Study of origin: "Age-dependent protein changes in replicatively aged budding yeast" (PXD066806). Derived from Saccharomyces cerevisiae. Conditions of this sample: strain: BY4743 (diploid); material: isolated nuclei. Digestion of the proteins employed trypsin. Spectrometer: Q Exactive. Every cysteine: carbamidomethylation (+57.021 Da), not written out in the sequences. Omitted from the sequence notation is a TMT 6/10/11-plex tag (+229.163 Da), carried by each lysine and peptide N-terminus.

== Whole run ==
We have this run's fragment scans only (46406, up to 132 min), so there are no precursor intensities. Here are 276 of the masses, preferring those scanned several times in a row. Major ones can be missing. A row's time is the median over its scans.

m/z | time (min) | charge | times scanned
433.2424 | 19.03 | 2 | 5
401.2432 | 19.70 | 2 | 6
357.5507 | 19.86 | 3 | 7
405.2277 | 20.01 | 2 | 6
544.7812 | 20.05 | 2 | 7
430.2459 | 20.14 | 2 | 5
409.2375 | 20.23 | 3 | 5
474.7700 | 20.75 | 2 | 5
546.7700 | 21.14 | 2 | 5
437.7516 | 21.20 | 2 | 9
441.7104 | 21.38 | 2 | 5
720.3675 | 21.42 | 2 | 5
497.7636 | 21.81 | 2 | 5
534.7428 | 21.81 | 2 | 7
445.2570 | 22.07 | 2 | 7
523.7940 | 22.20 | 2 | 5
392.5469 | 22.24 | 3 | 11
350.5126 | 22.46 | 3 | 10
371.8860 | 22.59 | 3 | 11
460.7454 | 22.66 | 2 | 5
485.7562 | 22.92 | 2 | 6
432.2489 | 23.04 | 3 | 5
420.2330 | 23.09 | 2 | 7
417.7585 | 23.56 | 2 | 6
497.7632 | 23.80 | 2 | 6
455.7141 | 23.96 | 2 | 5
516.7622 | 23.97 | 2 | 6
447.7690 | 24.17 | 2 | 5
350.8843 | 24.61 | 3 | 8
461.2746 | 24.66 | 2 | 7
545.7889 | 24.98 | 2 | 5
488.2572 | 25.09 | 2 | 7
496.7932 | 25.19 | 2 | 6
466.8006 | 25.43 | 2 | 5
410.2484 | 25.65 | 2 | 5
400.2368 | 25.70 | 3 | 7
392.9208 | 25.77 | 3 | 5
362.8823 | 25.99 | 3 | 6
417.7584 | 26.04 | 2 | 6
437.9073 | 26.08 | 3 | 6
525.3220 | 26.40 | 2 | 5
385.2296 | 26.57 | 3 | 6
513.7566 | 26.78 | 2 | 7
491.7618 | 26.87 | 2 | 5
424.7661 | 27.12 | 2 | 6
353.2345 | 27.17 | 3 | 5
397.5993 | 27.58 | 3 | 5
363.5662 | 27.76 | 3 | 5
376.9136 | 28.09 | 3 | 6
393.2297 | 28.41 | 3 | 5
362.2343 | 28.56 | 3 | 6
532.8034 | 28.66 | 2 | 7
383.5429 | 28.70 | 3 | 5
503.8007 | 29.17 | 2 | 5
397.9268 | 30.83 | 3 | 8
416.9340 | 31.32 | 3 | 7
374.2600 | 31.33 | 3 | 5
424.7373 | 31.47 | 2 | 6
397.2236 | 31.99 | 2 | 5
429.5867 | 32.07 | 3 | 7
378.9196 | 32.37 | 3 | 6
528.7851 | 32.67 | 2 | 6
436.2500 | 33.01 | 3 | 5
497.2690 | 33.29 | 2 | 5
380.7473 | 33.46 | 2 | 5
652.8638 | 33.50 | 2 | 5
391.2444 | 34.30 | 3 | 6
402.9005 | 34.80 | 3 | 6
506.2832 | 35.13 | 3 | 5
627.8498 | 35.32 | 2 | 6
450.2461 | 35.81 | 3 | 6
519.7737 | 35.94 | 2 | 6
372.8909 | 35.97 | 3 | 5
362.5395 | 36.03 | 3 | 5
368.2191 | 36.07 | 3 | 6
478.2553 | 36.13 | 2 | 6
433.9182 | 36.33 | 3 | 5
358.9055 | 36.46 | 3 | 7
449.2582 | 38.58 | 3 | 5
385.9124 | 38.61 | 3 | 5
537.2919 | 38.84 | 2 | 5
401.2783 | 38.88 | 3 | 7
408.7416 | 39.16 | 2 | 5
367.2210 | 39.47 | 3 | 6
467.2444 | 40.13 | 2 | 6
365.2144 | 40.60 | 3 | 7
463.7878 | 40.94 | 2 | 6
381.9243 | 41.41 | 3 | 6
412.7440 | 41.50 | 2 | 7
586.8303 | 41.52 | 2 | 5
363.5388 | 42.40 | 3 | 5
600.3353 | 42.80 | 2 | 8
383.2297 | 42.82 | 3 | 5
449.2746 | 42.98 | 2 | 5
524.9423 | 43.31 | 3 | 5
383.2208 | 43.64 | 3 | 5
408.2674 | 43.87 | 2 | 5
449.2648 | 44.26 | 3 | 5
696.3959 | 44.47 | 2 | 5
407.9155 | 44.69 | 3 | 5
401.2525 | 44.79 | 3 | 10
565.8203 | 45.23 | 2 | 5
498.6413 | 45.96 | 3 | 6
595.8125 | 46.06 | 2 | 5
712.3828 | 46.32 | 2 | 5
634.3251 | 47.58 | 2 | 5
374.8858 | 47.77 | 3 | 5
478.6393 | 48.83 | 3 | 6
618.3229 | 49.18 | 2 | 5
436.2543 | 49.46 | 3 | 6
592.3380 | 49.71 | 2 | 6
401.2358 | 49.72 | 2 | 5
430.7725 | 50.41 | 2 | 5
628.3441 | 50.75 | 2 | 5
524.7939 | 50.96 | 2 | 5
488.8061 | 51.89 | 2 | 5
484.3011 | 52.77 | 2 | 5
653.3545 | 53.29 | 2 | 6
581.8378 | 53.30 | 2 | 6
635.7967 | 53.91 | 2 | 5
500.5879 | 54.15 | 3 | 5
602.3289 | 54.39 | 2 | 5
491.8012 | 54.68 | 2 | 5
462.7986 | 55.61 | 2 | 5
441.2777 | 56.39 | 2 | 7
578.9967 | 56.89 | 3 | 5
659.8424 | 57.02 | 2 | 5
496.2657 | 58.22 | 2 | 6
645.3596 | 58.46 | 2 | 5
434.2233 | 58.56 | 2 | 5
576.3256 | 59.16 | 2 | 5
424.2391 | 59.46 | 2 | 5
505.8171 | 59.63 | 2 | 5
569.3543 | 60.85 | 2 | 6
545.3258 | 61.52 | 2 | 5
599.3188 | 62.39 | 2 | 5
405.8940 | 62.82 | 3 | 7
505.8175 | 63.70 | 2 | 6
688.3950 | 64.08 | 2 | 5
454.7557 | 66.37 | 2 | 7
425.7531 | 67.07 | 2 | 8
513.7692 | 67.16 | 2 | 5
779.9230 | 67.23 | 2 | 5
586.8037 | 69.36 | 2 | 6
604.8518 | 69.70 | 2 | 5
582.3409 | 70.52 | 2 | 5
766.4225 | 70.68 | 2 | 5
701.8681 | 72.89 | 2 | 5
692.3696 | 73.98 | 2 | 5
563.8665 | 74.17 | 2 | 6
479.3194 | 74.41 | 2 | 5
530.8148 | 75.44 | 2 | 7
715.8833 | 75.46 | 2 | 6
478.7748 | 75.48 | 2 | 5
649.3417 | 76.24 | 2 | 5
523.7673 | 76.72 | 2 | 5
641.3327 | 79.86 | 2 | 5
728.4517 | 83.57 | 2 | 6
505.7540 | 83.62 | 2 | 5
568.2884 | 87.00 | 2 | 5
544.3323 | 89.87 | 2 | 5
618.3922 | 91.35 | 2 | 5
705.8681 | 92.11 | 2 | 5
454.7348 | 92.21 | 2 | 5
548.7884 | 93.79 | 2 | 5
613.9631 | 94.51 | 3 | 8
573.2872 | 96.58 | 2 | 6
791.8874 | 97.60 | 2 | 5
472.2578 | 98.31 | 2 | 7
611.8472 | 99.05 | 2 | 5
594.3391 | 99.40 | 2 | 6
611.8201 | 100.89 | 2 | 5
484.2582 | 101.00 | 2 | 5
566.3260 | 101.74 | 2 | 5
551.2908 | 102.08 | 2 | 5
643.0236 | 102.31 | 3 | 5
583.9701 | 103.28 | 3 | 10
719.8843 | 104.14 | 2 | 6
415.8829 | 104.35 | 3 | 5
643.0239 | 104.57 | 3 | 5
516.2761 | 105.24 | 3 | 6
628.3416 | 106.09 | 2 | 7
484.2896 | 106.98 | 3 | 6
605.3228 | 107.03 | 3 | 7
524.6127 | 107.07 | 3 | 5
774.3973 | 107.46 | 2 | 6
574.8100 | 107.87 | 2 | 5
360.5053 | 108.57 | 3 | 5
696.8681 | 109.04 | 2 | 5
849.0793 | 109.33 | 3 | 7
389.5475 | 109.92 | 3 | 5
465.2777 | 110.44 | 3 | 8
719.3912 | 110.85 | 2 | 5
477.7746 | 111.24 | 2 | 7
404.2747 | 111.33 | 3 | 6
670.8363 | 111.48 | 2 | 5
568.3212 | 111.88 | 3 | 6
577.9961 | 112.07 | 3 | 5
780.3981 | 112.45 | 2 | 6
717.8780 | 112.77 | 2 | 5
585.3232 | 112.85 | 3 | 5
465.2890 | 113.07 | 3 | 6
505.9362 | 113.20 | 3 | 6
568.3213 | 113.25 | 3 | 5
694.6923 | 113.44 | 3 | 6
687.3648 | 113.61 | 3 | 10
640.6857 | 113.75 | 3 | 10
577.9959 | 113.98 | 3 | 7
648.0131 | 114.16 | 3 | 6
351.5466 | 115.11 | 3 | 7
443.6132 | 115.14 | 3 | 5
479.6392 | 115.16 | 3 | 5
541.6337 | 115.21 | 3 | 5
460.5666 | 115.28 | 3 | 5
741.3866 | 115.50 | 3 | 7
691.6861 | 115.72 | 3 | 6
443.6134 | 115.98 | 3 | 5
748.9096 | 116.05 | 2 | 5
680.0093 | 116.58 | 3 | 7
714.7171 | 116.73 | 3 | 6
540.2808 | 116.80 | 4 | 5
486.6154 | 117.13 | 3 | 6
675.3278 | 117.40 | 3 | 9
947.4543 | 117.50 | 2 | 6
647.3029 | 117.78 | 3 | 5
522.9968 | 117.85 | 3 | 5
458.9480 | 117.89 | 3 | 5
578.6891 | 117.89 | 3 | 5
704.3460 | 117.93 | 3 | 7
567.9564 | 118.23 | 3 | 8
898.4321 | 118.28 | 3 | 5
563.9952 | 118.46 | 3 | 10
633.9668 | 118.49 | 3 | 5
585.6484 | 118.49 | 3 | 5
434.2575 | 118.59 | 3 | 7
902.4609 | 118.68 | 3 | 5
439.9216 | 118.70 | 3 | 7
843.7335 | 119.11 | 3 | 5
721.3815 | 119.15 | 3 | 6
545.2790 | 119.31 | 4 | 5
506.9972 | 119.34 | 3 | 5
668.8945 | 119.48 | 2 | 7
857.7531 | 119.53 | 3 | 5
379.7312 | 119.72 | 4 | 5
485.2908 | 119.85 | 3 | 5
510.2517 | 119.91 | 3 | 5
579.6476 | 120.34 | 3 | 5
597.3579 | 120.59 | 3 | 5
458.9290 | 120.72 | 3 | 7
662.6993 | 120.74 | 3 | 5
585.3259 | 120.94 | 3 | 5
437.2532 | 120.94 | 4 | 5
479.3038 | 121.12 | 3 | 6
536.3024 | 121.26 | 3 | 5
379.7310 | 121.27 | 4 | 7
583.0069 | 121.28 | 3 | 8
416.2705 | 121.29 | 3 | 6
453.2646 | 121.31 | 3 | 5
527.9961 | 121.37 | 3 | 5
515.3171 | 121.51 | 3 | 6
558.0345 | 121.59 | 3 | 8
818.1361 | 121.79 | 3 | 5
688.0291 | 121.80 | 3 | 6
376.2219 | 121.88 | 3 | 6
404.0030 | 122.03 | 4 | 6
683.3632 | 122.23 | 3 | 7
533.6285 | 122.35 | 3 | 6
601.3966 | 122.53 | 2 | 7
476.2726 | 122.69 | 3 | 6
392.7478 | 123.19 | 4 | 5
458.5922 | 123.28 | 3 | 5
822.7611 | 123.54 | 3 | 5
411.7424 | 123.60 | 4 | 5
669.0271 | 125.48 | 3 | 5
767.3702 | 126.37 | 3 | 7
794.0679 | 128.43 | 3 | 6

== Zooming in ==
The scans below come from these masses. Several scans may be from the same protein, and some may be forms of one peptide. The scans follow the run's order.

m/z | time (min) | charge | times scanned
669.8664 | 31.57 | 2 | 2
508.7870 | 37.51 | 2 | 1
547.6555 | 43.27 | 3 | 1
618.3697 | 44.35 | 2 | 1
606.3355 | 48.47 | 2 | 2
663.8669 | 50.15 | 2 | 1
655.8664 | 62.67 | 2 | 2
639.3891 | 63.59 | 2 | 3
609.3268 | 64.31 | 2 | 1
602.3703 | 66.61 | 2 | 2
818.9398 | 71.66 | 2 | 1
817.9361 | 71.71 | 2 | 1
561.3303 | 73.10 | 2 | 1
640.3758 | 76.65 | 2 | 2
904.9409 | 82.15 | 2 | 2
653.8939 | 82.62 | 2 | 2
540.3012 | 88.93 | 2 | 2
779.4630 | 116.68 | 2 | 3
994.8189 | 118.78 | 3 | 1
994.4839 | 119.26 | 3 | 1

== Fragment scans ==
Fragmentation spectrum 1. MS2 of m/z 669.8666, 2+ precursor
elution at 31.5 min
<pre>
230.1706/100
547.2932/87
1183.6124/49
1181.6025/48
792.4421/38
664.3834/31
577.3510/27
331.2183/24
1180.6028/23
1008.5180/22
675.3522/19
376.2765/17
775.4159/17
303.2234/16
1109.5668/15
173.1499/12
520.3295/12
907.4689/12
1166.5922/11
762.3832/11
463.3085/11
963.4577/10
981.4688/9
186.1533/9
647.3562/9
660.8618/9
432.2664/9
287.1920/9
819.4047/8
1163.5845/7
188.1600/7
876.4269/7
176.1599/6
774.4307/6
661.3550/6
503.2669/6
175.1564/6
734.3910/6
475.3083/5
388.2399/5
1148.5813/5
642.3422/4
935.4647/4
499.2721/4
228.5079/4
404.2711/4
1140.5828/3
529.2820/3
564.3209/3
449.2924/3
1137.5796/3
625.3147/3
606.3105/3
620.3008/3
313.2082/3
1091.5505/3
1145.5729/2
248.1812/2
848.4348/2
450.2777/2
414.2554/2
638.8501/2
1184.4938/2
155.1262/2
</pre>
Match: TTDQSGGSK
Estimated confidence: confident, 99%
Source protein: Uncharacterized protein YGR130C (YGR130C, P53278)
Ions assigned: cleaved tag = 230.1706, a1 = 303.2234, b1 = 331.2183, y1 = 376.2765, a2 = 404.2711, b2-H2O = 414.2554, b2 = 432.2664, y2 = 463.3085, y3 = 520.3295, b3-H2O = 529.2820, b3 = 547.2932, y4 = 577.3510, y5-NH3 = 647.3562, precursor-H2O 2+ = 660.8618, precursor-NH3 2+ = 661.3550, y5 = 664.3834, b4 = 675.3522, a5 = 734.3910, b5 = 762.3832, y6-H2O = 774.4307, y6-NH3 = 775.4159, y6 = 792.4421, b6 = 819.4047, a7 = 848.4348, b7 = 876.4269, y7 = 907.4689, a8 = 935.4647, b8 = 963.4577, y8 = 1008.5180

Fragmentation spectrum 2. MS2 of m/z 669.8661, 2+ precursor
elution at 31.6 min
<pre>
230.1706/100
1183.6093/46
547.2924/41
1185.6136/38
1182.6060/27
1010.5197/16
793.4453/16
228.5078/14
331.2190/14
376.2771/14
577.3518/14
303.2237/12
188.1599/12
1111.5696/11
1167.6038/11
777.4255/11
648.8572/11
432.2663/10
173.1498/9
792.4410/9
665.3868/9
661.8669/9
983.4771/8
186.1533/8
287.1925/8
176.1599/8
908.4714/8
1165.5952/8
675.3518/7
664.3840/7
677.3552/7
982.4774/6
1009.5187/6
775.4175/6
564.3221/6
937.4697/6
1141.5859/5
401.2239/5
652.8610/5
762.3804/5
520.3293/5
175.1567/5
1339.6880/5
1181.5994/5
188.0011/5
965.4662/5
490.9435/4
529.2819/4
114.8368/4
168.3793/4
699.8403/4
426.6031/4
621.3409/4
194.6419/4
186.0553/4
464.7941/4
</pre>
The same precursor as scan 1 and at about the same time. Recurring here: scan 1's b3, b4, b5, y1, y3, y4, y5 and y6.
Match: TTDQSGGSK
Estimated confidence: confident, 99%
Source protein: Uncharacterized protein YGR130C (YGR130C, P53278)
Ions assigned: cleaved tag = 230.1706, a1 = 303.2237, b1 = 331.2190, y1 = 376.2771, b2 = 432.2663, y3 = 520.3293, b3-H2O = 529.2819, b3 = 547.2924, y4 = 577.3518, y5 = 664.3840, b4 = 675.3518, b5 = 762.3804, y6-NH3 = 775.4175, y6 = 792.4410

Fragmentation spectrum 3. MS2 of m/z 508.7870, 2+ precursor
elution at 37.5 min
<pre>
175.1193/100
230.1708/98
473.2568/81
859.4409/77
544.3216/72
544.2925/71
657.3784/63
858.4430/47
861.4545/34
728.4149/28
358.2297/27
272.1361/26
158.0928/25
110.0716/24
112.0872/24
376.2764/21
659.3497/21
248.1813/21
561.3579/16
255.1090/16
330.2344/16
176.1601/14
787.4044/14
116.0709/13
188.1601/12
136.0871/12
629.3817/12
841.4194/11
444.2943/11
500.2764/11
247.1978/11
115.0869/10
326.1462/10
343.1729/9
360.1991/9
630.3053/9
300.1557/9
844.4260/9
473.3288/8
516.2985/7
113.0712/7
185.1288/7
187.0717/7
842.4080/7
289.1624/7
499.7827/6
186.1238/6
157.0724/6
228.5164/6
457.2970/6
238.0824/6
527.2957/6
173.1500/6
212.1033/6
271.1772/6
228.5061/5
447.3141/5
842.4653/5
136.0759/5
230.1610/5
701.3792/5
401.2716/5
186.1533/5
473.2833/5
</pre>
Match: QDALANR
Estimated confidence: confident, 99%
Source protein: Uncharacterized protein YGR130C (YGR130C, P53278)
Ions assigned: immonium R-NH3 = 112.0872, y1-NH3 = 158.0928, y1 = 175.1193, internal-AL = 185.1288, internal-DA = 187.0717, cleaved tag = 230.1708, y2-NH3 = 272.1361, y2 = 289.1624, internal-DAL = 300.1557, a1 = 330.2344, y3-NH3 = 343.1729, b1 = 358.2297, y3 = 360.1991, b2 = 473.2568, y4 = 473.2833, precursor-H2O 2+ = 499.7827, precursor-NH3 2+ = 500.2764, a3 = 516.2985, y5-NH3 = 527.2957, b3 = 544.2925, y5 = 544.3216, a4 = 629.3817, b4 = 657.3784, y6 = 659.3497, b5 = 728.4149, b6 = 842.4653

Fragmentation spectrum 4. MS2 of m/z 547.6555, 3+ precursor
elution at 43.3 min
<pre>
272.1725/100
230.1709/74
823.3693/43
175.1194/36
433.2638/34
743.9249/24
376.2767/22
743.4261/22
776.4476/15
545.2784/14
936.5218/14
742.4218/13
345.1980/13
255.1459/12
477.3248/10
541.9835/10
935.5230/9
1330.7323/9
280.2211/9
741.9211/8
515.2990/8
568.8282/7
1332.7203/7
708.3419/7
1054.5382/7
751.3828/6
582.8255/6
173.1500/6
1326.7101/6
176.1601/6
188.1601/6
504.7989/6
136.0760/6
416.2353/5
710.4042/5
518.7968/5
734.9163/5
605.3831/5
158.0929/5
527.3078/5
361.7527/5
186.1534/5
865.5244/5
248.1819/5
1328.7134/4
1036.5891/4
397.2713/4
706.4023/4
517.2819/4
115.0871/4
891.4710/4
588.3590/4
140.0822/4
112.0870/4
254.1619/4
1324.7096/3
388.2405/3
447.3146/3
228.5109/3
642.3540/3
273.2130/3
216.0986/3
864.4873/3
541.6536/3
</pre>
Match: KYDGNQTK
Estimated confidence: confident, 99%
Source protein: ER-localized J domain-containing protein 5 (ERJ5, P43613)
Ions assigned: immonium Y = 136.0760, cleaved tag = 230.1709, y1 = 376.2767, b3 2+ = 433.2638, y2 = 477.3248, b5 2+ = 518.7968, precursor-H2O 3+ = 541.6536, precursor-NH3 3+ = 541.9835, b6 2+ = 582.8255, y3-NH3 = 588.3590, y3 = 605.3831, y5 = 776.4476, b3 = 865.5244, y6 = 891.4710, b5 = 1036.5891, y7 = 1054.5382

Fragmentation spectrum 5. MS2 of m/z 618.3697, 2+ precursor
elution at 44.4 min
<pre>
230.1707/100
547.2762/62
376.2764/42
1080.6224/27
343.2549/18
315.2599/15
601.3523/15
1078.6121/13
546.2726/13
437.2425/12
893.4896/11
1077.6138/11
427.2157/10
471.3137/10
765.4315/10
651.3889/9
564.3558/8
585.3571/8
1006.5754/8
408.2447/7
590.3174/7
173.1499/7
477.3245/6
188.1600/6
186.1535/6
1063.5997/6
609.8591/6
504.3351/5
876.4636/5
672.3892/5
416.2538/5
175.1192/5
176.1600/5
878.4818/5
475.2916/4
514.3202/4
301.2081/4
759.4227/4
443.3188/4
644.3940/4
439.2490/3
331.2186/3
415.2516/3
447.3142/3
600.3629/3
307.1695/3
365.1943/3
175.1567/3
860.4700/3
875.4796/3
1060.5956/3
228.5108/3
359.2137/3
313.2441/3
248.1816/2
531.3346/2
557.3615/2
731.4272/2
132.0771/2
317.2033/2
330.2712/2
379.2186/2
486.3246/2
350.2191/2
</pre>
Match: LQNSSTK
Estimated confidence: fairly confident, 90%
Source protein: ER-localized J domain-containing protein 5 (ERJ5, P43613)
Ions assigned: cleaved tag = 230.1707, a1 = 315.2599, b1 = 343.2549, y1 = 376.2764, a2 = 443.3188, b2 = 471.3137, y2 = 477.3245, a3 = 557.3615, y3 = 564.3558, b3 = 585.3571, precursor-NH3 2+ = 609.8591, a4 = 644.3940, y4 = 651.3889, b4 = 672.3892, a5 = 731.4272, b5 = 759.4227, y5 = 765.4315, b6 = 860.4700, y6-H2O = 875.4796, y6-NH3 = 876.4636, y6 = 893.4896

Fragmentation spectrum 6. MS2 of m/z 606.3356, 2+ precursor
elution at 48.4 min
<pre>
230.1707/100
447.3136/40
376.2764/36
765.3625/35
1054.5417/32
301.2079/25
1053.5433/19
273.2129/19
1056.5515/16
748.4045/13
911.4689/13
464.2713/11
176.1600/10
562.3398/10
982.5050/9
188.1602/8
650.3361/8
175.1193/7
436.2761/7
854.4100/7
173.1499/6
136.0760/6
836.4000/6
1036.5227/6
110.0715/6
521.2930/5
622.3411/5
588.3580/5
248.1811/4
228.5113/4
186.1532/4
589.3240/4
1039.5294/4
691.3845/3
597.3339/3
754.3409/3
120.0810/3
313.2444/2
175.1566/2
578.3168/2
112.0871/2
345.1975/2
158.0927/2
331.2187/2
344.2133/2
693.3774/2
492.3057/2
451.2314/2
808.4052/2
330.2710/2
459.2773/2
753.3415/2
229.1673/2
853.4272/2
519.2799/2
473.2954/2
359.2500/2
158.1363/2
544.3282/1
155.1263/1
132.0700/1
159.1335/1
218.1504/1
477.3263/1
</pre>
Match: AYGEDAK
Estimated confidence: confident, 98%
Source protein: Uncharacterized protein YGR130C (YGR130C, P53278)
Ions assigned: immonium Y = 136.0760, cleaved tag = 230.1707, a1 = 273.2129, b1 = 301.2079, y1-NH3 = 359.2500, y1 = 376.2764, a2 = 436.2761, y2 = 447.3136, b2 = 464.2713, b3 = 521.2930, y3-H2O = 544.3282, y3 = 562.3398, precursor-H2O 2+ = 597.3339, a4 = 622.3411, b4 = 650.3361, y4 = 691.3845, y5 = 748.4045, b5 = 765.3625, a6 = 808.4052, b6 = 836.4000, y6 = 911.4689

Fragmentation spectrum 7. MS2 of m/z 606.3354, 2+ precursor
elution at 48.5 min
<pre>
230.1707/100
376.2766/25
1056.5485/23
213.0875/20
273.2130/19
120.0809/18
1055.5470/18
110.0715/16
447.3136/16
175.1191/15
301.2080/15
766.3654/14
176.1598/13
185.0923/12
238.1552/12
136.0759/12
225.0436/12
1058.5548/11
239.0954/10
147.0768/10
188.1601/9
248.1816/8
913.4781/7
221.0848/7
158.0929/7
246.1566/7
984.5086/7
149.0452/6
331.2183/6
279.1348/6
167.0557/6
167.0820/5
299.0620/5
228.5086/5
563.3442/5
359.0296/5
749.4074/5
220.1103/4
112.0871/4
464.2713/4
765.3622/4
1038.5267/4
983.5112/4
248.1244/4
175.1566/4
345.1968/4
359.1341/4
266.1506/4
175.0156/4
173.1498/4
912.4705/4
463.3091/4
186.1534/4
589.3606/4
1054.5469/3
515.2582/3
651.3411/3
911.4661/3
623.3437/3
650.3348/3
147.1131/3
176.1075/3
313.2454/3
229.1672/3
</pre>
Same precursor as scan 6 and at about the same time. The peaks in common include that scan's b1, b2, b4, b5, y1, y2 and y6.
Match: AYGEDAK
Estimated confidence: fairly confident, 95%
Source protein: Uncharacterized protein YGR130C (YGR130C, P53278)
Ions assigned: immonium Y = 136.0759, cleaved tag = 230.1707, a1 = 273.2130, b1 = 301.2080, y1 = 376.2766, y2 = 447.3136, b2 = 464.2713, b4 = 650.3348, b5 = 765.3622, y6 = 911.4661

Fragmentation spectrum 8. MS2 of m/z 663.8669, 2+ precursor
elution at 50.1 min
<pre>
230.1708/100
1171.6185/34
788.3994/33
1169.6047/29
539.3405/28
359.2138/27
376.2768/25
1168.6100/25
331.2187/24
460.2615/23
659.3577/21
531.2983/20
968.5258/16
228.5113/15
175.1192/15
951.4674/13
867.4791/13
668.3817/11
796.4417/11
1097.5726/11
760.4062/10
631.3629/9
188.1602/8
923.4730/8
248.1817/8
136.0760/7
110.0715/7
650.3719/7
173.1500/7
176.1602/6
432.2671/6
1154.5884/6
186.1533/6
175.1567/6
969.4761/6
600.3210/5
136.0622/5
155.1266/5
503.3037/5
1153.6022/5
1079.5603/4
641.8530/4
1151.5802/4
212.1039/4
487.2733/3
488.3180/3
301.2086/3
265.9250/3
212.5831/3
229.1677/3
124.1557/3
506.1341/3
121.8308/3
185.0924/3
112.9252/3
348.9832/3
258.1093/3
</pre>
Match: ETAQEYK
Estimated confidence: confident, 99%
Source protein: Triacylglycerol lipase 3 (TGL3, P40308)
Ions assigned: immonium Y = 136.0760, cleaved tag = 230.1708, internal-QE = 258.1093, a1 = 331.2187, b1 = 359.2138, y1 = 376.2768, a2 = 432.2671, b2 = 460.2615, a3 = 503.3037, b3 = 531.2983, y2 = 539.3405, a4 = 631.3629, y3-H2O = 650.3719, b4 = 659.3577, y3 = 668.3817, a5 = 760.4062, b5 = 788.3994, y4 = 796.4417, y5 = 867.4791, a6 = 923.4730, b6 = 951.4674, y6 = 968.5258

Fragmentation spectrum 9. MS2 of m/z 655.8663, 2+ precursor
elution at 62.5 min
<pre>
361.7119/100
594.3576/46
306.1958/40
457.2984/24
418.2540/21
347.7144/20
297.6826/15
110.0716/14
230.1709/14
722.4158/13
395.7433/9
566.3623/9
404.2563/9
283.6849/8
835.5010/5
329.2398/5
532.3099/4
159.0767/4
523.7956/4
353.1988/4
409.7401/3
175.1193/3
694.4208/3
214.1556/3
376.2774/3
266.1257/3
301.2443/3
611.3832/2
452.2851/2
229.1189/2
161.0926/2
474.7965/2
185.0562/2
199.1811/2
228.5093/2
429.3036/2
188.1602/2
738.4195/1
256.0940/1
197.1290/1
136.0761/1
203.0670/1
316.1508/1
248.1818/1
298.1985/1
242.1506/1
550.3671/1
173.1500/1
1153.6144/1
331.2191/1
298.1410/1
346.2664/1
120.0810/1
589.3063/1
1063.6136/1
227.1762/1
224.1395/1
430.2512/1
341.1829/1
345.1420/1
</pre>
Match: VQHQLIDSAA
Estimated confidence: confident, 99%
Source protein: 3-isopropylmalate dehydrogenase (LEU2, P04173)
Ions assigned: immonium H = 110.0716, y2 = 161.0926, cleaved tag = 230.1709, internal-IDS-H2O = 298.1410, a1 = 301.2443, internal-IDS = 316.1508, b1 = 329.2398, y4-H2O = 345.1420, b5-NH3 2+ = 409.7401, b5 2+ = 418.2540, a2 = 429.3036, b2 = 457.2984, b6 2+ = 474.7965, b7-NH3 2+ = 523.7956, b7 2+ = 532.3099, a3 = 566.3623, b3 = 594.3576, a4 = 694.4208, b4 = 722.4158, b5 = 835.5010, b7 = 1063.6136

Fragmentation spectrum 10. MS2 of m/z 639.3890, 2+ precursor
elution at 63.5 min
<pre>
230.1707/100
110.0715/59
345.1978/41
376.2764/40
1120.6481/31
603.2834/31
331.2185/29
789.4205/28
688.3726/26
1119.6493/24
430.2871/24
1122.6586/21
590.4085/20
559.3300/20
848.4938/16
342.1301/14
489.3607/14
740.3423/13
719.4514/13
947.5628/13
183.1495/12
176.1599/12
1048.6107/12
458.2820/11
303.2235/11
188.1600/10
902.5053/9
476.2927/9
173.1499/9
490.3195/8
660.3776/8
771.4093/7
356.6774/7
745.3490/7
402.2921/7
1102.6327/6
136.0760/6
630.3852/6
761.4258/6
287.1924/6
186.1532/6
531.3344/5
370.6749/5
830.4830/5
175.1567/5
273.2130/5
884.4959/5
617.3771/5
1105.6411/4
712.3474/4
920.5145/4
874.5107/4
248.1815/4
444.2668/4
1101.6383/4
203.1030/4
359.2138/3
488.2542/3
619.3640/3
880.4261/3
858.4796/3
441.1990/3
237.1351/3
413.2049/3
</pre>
Match: TVEETIK
Estimated confidence: confident, 99%
Source protein: 3-isopropylmalate dehydrogenase (LEU2, P04173)
Ions assigned: cleaved tag = 230.1707, a1 = 303.2235, b1 = 331.2185, y1 = 376.2764, a2 = 402.2921, b2 = 430.2871, y2 = 489.3607, a3 = 531.3344, b3 = 559.3300, y3 = 590.4085, precursor-H2O 2+ = 630.3852, a4 = 660.3776, b4 = 688.3726, y4 = 719.4514, a5 = 761.4258, b5-H2O = 771.4093, b5 = 789.4205, y5-H2O = 830.4830, y5 = 848.4938, a6 = 874.5107, b6-H2O = 884.4959, b6 = 902.5053, y6 = 947.5628

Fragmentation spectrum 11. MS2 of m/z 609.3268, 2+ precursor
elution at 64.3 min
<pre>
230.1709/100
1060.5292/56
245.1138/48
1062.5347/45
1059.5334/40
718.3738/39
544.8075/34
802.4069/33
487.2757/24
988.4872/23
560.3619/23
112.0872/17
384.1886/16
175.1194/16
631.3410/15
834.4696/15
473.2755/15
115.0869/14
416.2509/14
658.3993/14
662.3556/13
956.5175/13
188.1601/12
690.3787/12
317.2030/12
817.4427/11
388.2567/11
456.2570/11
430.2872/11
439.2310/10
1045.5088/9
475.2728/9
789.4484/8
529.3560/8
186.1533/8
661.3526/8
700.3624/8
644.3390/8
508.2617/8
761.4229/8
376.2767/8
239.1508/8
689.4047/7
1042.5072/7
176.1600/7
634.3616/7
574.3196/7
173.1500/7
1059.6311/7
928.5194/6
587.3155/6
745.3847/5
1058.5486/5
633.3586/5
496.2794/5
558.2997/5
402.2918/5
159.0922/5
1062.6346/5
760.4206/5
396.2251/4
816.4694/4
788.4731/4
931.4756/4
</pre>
Match: WGTGSVRPE
Estimated confidence: confident, 99%
Source protein: 3-isopropylmalate dehydrogenase (LEU2, P04173)
Ions assigned: immonium R-NH3 = 112.0872, immonium W = 159.0922, cleaved tag = 230.1709, y2 = 245.1138, y3-NH3 = 384.1886, a1 = 388.2567, b1 = 416.2509, b2 = 473.2755, b7 2+ = 487.2757, b3 = 574.3196, y5 = 587.3155, b4 = 631.3410, y6 = 644.3390, a5 = 690.3787, b5-H2O = 700.3624, b5 = 718.3738, y7 = 745.3847, a6 = 789.4484, y8 = 802.4069, b6 = 817.4427, b7-NH3 = 956.5175

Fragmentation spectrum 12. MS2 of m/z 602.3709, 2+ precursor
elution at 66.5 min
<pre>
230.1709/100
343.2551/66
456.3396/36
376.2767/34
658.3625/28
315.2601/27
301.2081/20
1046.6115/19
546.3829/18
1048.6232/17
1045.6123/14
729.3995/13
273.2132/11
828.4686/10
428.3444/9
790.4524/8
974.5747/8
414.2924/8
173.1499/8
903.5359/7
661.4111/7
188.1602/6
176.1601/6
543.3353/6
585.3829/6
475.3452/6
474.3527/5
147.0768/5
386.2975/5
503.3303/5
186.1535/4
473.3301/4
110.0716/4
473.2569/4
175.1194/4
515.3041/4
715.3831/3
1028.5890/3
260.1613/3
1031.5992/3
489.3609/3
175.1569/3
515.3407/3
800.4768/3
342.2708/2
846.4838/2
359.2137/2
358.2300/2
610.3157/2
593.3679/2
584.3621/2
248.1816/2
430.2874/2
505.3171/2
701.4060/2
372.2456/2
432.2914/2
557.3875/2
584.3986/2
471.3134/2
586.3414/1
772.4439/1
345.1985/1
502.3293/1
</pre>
Match: AIEDAVK
Estimated confidence: confident, 99%
Source protein: 3-isopropylmalate dehydrogenase (LEU2, P04173)
Ions assigned: cleaved tag = 230.1709, a1 = 273.2132, b1 = 301.2081, y1 = 376.2767, a2 = 386.2975, b2 = 414.2924, y2 = 475.3452, a3 = 515.3407, b3 = 543.3353, y3 = 546.3829, precursor-H2O 2+ = 593.3679, b4 = 658.3625, y4 = 661.4111, a5 = 701.4060, b5 = 729.3995, y5-H2O = 772.4439, y5 = 790.4524, a6 = 800.4768, b6 = 828.4686, y6 = 903.5359

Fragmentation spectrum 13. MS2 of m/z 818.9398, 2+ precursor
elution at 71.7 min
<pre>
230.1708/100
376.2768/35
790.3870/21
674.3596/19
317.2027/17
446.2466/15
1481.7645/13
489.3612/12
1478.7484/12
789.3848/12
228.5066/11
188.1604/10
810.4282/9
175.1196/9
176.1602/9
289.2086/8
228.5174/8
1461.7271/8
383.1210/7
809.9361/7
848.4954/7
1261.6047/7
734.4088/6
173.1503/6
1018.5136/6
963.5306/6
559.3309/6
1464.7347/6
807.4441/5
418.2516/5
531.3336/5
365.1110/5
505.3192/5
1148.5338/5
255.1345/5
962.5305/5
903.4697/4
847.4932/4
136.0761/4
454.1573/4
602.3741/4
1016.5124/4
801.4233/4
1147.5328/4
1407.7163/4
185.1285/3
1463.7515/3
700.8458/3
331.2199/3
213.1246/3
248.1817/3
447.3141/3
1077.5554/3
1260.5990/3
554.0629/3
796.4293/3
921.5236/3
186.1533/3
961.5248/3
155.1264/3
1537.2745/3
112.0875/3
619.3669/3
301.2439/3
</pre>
Match: SEIDDLNNEK via the M+2 peak
Estimated confidence: confident, 99%
Source protein: Uncharacterized protein YGR130C (YGR130C, P53278)
Ions assigned: cleaved tag = 230.1708, a1 = 289.2086, b1 = 317.2027, y1 = 376.2768, a2 = 418.2516, b2 = 446.2466, y2 = 505.3192, a3 = 531.3336, b3 = 559.3309, y3 = 619.3669, b4 = 674.3596, b5 = 789.3848, b5 iso1 = 790.3870, y6 = 961.5248, y6 iso1 = 962.5305, y6 iso2 = 963.5306, b7 = 1016.5124

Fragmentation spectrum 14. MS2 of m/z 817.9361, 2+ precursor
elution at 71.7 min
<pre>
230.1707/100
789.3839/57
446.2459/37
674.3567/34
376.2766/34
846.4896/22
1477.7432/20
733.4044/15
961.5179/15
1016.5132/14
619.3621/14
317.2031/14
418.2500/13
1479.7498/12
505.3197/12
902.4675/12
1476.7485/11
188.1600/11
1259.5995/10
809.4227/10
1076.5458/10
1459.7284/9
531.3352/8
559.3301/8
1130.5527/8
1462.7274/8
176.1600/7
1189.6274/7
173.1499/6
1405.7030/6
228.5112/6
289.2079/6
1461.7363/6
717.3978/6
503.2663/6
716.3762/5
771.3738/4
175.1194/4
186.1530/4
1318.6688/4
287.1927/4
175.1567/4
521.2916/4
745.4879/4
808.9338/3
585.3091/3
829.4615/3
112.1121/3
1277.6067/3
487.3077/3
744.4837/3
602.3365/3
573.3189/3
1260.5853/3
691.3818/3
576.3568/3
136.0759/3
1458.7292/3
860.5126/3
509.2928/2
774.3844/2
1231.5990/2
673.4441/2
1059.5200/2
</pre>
Match: SEIDDLNNEK
Estimated confidence: confident, 99%
Source protein: Uncharacterized protein YGR130C (YGR130C, P53278)
Ions assigned: cleaved tag = 230.1707, a1 = 289.2079, b1 = 317.2031, y1 = 376.2766, a2 = 418.2500, b2 = 446.2459, y2-H2O = 487.3077, y2 = 505.3197, a3 = 531.3352, b3 = 559.3301, y3-NH3 = 602.3365, y3 = 619.3621, b4 = 674.3567, y4-NH3 = 716.3762, y4 = 733.4044, b5-H2O = 771.3738, b5 = 789.3839, precursor-H2O 2+ = 808.9338, precursor-NH3 2+ = 809.4227, y5-NH3 = 829.4615, y5 = 846.4896, b6 = 902.4675, y6 = 961.5179, b7 = 1016.5132, y7-NH3 = 1059.5200, y7 = 1076.5458, b8 = 1130.5527, y8 = 1189.6274, a9 = 1231.5990, b9 = 1259.5995, y9 = 1318.6688

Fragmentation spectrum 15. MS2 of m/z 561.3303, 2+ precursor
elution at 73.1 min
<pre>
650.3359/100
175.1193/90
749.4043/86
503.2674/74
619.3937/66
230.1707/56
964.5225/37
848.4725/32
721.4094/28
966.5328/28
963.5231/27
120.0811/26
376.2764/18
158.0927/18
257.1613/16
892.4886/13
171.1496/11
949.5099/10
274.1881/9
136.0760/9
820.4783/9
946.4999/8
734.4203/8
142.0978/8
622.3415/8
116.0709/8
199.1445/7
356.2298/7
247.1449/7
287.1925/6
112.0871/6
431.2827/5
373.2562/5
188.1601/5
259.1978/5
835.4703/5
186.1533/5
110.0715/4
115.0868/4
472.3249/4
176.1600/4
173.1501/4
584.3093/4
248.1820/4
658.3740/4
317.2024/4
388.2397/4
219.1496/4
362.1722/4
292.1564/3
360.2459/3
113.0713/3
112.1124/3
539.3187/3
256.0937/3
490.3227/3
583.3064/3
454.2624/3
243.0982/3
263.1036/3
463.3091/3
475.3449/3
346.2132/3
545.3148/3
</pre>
Match: GTDFVVVR
Estimated confidence: confident, 99%
Source protein: 3-isopropylmalate dehydrogenase (LEU2, P04173)
Ions assigned: immonium R-NH3 = 112.0871, immonium F = 120.0811, y1-NH3 = 158.0927, internal-VV-CO = 171.1496, y1 = 175.1193, internal-VV = 199.1445, internal-FV-CO = 219.1496, cleaved tag = 230.1707, internal-FV = 247.1449, y2-NH3 = 257.1613, a1 = 259.1978, internal-DF = 263.1036, y2 = 274.1881, b1 = 287.1925, internal-FVV = 346.2132, y3-NH3 = 356.2298, a2 = 360.2459, internal-DFV = 362.1722, y3 = 373.2562, b2 = 388.2397, y4 = 472.3249, b3 = 503.2674, y5 = 619.3937, a4 = 622.3415, b4 = 650.3359, a5 = 721.4094, y6 = 734.4203, b5 = 749.4043, a6 = 820.4783, y7 = 835.4703, b6 = 848.4725

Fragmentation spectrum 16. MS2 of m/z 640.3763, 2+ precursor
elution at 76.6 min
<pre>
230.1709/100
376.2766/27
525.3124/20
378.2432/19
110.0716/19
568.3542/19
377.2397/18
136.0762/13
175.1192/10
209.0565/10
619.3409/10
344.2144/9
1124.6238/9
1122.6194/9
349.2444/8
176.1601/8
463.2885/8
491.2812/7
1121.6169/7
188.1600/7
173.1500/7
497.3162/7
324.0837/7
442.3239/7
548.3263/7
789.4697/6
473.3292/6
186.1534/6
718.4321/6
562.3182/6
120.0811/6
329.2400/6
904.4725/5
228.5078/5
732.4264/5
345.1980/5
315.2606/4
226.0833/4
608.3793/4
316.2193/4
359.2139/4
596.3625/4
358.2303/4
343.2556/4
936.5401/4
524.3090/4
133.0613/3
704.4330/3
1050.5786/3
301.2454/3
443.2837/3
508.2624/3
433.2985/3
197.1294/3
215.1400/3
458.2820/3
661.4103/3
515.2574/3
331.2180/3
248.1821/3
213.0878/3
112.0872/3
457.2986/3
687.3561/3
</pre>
Match: NFAGIGDK
Estimated confidence: confident, 99%
Source protein: Triacylglycerol lipase 3 (TGL3, P40308)
Ions assigned: immonium F = 120.0811, cleaved tag = 230.1709, a1 = 316.2193, b1 = 344.2144, y1 = 376.2766, a2 = 463.2885, b2 = 491.2812, y3 = 548.3263, b3 = 562.3182, b4 = 619.3409, y4 = 661.4103, a5 = 704.4330, y5 = 718.4321, b5 = 732.4264, y6 = 789.4697, b7 = 904.4725, y7 = 936.5401

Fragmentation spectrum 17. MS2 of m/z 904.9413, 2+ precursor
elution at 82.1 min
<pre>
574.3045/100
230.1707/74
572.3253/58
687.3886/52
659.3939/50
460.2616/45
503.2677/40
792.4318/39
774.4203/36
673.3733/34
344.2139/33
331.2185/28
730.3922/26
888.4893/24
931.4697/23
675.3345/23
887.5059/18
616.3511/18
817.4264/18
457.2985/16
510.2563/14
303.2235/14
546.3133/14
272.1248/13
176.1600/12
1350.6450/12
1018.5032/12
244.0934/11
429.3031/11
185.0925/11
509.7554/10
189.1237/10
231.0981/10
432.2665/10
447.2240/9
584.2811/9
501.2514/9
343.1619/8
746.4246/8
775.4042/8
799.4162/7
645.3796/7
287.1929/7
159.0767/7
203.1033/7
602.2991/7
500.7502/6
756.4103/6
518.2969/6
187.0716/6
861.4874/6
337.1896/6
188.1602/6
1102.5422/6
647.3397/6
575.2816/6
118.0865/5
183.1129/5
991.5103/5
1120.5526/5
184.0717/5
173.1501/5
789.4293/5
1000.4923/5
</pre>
Match: TGDLGGSNSTTEVGDAV
Estimated confidence: confident, 99%
Source protein: 3-isopropylmalate dehydrogenase (LEU2, P04173)
Ions assigned: y1 = 118.0865, y2 = 189.1237, cleaved tag = 230.1707, internal-GDA = 244.0934, internal-VGD = 272.1248, a1 = 303.2235, b1 = 331.2185, y4-H2O = 343.1619, b3 = 503.2677, b4 = 616.3511, a5 = 645.3796, b5 = 673.3733, b6 = 730.3922, a7 = 789.4293, b7-H2O = 799.4162, b7 = 817.4264, b8 = 931.4697, b9-H2O = 1000.4923, b9 = 1018.5032

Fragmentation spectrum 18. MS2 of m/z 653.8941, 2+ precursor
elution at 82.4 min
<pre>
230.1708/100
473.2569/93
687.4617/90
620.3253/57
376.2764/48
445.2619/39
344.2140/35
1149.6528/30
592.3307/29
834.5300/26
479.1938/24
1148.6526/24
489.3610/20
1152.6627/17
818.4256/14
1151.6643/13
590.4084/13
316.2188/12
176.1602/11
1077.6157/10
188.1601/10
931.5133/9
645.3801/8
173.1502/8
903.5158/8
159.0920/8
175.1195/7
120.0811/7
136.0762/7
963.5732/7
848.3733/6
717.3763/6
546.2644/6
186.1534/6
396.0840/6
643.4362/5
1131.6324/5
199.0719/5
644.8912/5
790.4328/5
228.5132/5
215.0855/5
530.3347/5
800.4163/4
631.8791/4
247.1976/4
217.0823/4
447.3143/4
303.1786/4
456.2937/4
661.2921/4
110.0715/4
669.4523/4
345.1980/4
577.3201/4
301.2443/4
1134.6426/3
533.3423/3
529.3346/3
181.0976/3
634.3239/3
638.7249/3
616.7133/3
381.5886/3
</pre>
Match: NEFPTLK
Estimated confidence: confident, 99%
Source protein: 3-isopropylmalate dehydrogenase (LEU2, P04173)
Ions assigned: immonium F = 120.0811, cleaved tag = 230.1708, a1 = 316.2188, b1 = 344.2140, y1 = 376.2764, a2 = 445.2619, b2 = 473.2569, y2 = 489.3610, y3 = 590.4084, a3 = 592.3307, b3 = 620.3253, precursor-H2O 2+ = 644.8912, precursor-NH3 2+ = 645.3801, y4-H2O = 669.4523, y4 = 687.4617, b4 = 717.3763, a5 = 790.4328, b5-H2O = 800.4163, b5 = 818.4256, y5 = 834.5300, a6 = 903.5158, b6 = 931.5133, y6 = 963.5732

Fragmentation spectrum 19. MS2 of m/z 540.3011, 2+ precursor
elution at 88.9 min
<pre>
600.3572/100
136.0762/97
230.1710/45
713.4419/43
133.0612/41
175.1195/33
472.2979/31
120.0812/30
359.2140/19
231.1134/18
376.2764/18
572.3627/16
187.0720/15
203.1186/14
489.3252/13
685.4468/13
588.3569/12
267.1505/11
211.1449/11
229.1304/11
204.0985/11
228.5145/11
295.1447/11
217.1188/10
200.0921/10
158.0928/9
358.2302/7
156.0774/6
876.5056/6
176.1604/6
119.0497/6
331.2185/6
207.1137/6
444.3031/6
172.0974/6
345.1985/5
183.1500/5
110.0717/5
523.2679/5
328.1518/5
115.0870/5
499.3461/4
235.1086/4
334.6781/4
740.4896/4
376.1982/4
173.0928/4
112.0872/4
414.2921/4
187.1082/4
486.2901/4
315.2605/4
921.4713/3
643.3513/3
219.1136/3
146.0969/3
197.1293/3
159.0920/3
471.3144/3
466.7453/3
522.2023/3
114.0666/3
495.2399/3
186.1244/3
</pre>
Match: ELQLYAN
Estimated confidence: confident, 98%
Source protein: 3-isopropylmalate dehydrogenase (LEU2, P04173)
Ions assigned: y1 = 133.0612, immonium Y = 136.0762, y2-NH3 = 187.0720, y2 = 204.0985, internal-YA-CO = 207.1137, cleaved tag = 230.1710, internal-YA = 235.1086, a1 = 331.2185, b1 = 359.2140, a2 = 444.3031, b2 = 472.2979, a3 = 572.3627, b3 = 600.3572, a4 = 685.4468, b4 = 713.4419, b5 = 876.5056

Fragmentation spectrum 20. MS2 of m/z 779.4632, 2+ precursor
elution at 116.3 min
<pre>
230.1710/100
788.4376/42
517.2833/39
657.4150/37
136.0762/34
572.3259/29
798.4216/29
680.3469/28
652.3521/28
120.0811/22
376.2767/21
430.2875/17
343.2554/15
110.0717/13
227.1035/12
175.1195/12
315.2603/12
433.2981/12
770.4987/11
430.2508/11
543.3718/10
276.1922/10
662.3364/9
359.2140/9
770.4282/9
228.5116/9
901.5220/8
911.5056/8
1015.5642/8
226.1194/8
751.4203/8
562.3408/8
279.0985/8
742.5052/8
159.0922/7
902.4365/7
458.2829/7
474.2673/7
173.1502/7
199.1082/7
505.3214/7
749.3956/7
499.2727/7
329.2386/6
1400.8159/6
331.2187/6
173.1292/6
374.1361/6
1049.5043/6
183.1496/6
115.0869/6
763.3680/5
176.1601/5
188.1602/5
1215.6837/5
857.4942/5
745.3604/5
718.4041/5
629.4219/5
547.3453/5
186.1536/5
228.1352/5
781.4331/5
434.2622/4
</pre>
Match: LSLNLPEEGK
Estimated confidence: confident, 99%
Source protein: 3-isopropylmalate dehydrogenase (LEU2, P04173)
Ions assigned: cleaved tag = 230.1710, a1 = 315.2603, b1 = 343.2554, y1 = 376.2767, b2 = 430.2875, y2 = 433.2981, b3 = 543.3718, y3 = 562.3408, a4 = 629.4219, b4 = 657.4150, a5 = 742.5052, y5-H2O = 770.4282, b5 = 770.4987, y5 = 788.4376, y6 = 901.5220, y7 = 1015.5642, y9 = 1215.6837

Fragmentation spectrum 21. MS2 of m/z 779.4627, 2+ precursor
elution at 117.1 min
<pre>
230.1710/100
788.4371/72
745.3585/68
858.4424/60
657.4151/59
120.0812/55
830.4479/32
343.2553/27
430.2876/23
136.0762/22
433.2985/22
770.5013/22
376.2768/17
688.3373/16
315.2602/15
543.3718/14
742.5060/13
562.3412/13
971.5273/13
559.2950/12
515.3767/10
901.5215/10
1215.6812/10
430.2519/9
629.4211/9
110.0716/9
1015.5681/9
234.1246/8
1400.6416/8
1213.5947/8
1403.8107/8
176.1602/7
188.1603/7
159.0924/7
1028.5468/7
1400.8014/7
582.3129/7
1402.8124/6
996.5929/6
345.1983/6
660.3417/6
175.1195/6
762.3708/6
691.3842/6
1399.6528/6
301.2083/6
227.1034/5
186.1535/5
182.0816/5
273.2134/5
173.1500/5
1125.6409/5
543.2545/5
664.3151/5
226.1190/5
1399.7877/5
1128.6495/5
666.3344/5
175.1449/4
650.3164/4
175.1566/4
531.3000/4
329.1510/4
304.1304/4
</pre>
Same precursor as scan 20. Shared peaks include scan 20's b5, y1, y2, y3, y5, y6, y7 and y9.
Match: LSLNLPEEGK
Estimated confidence: confident, 99%
Source protein: 3-isopropylmalate dehydrogenase (LEU2, P04173)
Ions assigned: cleaved tag = 230.1710, a1 = 315.2602, b1 = 343.2553, y1 = 376.2768, b2 = 430.2876, y2 = 433.2985, a3 = 515.3767, b3 = 543.3718, y3 = 562.3412, a4 = 629.4211, b4 = 657.4151, y4 = 691.3842, a5 = 742.5060, b5 = 770.5013, y5 = 788.4371, y6 = 901.5215, b7 = 996.5929, y7 = 1015.5681, b8 = 1125.6409, y8 = 1128.6495, y9 = 1215.6812

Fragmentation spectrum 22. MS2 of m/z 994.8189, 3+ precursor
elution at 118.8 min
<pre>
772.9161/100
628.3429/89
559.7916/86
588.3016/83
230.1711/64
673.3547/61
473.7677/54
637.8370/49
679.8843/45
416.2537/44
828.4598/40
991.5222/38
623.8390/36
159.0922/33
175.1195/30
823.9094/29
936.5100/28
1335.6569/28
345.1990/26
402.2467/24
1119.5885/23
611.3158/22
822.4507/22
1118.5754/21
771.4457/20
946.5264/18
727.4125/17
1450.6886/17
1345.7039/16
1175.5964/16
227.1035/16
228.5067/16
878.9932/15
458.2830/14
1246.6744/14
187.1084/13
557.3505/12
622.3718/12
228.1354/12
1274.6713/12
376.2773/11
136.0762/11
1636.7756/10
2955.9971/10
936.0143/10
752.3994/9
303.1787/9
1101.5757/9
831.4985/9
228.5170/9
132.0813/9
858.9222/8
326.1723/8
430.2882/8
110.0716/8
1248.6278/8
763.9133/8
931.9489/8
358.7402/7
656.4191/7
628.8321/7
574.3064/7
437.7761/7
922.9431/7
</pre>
Match: KEDDGDGVAWDSEQYTVPEVQR via the M+1 peak
Estimated confidence: confident, 99%
Source protein: 3-isopropylmalate dehydrogenase (LEU2, P04173)
Ions assigned: immonium Y = 136.0762, immonium W = 159.0922, y1 = 175.1195, internal-PE = 227.1035, internal-VQ = 228.1354, cleaved tag = 230.1711, y2 = 303.1787, internal-VPE = 326.1723, b2 2+ = 358.7402, y3 = 402.2467, b3 2+ = 416.2537, b4 2+ = 473.7677, b6 2+ = 559.7916, b7 2+ = 588.3016, y5-NH3 = 611.3158, y5 = 628.3429, b8-H2O 2+ = 628.8321, b8 2+ = 637.8370, b9 2+ = 673.3547, y6 = 727.4125, b11 2+ = 823.9094, y7 = 828.4598, b3 = 831.4985, b13-H2O 2+ = 922.9431, b13 2+ = 931.9489, b4 = 946.5264, y8 = 991.5222, y9-H2O = 1101.5757, b6 = 1118.5754, y9 = 1119.5885, b7 = 1175.5964, a8 = 1246.6744, y10 = 1248.6278, b8 = 1274.6713, y11 = 1335.6569, b9 = 1345.7039, y12 = 1450.6886, y13 = 1636.7756

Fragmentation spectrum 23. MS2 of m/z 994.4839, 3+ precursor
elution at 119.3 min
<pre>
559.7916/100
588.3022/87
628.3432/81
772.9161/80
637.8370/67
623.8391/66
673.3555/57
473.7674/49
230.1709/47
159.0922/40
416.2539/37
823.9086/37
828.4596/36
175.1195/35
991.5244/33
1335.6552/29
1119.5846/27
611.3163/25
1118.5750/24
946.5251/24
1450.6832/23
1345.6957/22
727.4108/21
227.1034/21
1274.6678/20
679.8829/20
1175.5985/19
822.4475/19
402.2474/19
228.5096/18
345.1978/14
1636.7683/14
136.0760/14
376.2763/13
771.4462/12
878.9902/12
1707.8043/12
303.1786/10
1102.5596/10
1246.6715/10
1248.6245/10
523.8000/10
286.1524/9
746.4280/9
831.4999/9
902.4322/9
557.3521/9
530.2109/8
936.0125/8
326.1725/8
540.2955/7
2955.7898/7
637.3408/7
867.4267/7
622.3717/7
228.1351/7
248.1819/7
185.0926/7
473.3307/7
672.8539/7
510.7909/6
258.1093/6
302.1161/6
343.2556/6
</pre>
Match: KEDDGDGVAWDSEQYTVPEVQR
Estimated confidence: confident, 99%
Source protein: 3-isopropylmalate dehydrogenase (LEU2, P04173)
Ions assigned: immonium Y = 136.0760, immonium W = 159.0922, y1 = 175.1195, internal-PE = 227.1034, internal-VQ = 228.1351, cleaved tag = 230.1709, internal-EQ = 258.1093, y2-NH3 = 286.1524, internal-WD = 302.1161, y2 = 303.1786, internal-VPE = 326.1725, y3 = 402.2474, b3 2+ = 416.2539, b4 2+ = 473.7674, b6 2+ = 559.7916, b7 2+ = 588.3022, y5-NH3 = 611.3163, y5 = 628.3432, b8 2+ = 637.8370, b9 2+ = 673.3555, y6 = 727.4108, b11 2+ = 823.9086, y7 = 828.4596, b3 = 831.4999, b12 2+ = 867.4267, b4 = 946.5251, y8 = 991.5244, y9-NH3 = 1102.5596, b6 = 1118.5750, y9 = 1119.5846, b7 = 1175.5985, a8 = 1246.6715, y10 = 1248.6245, b8 = 1274.6678, y11 = 1335.6552, b9 = 1345.6957, y12 = 1450.6832, y13 = 1636.7683, y14 = 1707.8043

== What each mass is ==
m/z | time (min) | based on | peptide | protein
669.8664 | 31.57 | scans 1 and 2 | TTDQSGGSK | YGR130C
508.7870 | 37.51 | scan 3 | QDALANR | YGR130C
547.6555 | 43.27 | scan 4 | KYDGNQTK | ERJ5
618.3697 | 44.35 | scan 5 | LQNSSTK | ERJ5
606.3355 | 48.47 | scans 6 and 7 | AYGEDAK | YGR130C
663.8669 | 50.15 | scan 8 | ETAQEYK | TGL3
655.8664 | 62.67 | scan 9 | VQHQLIDSAA | LEU2
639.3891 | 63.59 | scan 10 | TVEETIK | LEU2
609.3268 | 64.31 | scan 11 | WGTGSVRPE | LEU2
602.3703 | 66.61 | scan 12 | AIEDAVK | LEU2
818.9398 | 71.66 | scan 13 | SEIDDLNNEK via the M+2 peak | YGR130C
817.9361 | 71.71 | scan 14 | SEIDDLNNEK | YGR130C
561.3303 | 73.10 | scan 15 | GTDFVVVR | LEU2
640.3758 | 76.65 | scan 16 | NFAGIGDK | TGL3
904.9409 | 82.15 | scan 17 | TGDLGGSNSTTEVGDAV | LEU2
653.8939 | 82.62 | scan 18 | NEFPTLK | LEU2
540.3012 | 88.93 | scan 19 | ELQLYAN | LEU2
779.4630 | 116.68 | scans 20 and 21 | LSLNLPEEGK | LEU2
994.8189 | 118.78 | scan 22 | KEDDGDGVAWDSEQYTVPEVQR via the M+1 peak | LEU2
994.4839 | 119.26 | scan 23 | KEDDGDGVAWDSEQYTVPEVQR | LEU2

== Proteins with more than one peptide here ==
- Scans 1, 2, 3, 6, 7, 13 and 14: 4 peptides of Uncharacterized protein YGR130C (YGR130C, P53278). These scans cover residues 59-65, 70-76, 277-285 and 535-544 of its 816 residues.
- Scans 4 and 5: 2 peptides of ER-localized J domain-containing protein 5 (ERJ5, P43613). These scans cover residues 54-60 and 259-266 of its 295 residues.
- Scans 8 and 16: 2 peptides of Triacylglycerol lipase 3 (TGL3, P40308). These scans cover residues 3-9 and 146-153 of its 642 residues.
- Scans 9, 10, 11, 12, 15, 17, 18, 19, 20, 21, 22 and 23: 10 peptides of 3-isopropylmalate dehydrogenase (LEU2, P04173). These scans cover residues 82-90, 99-105, 129-136, 148-169, 205-228, 314-330 and 339-355 of its 364 residues.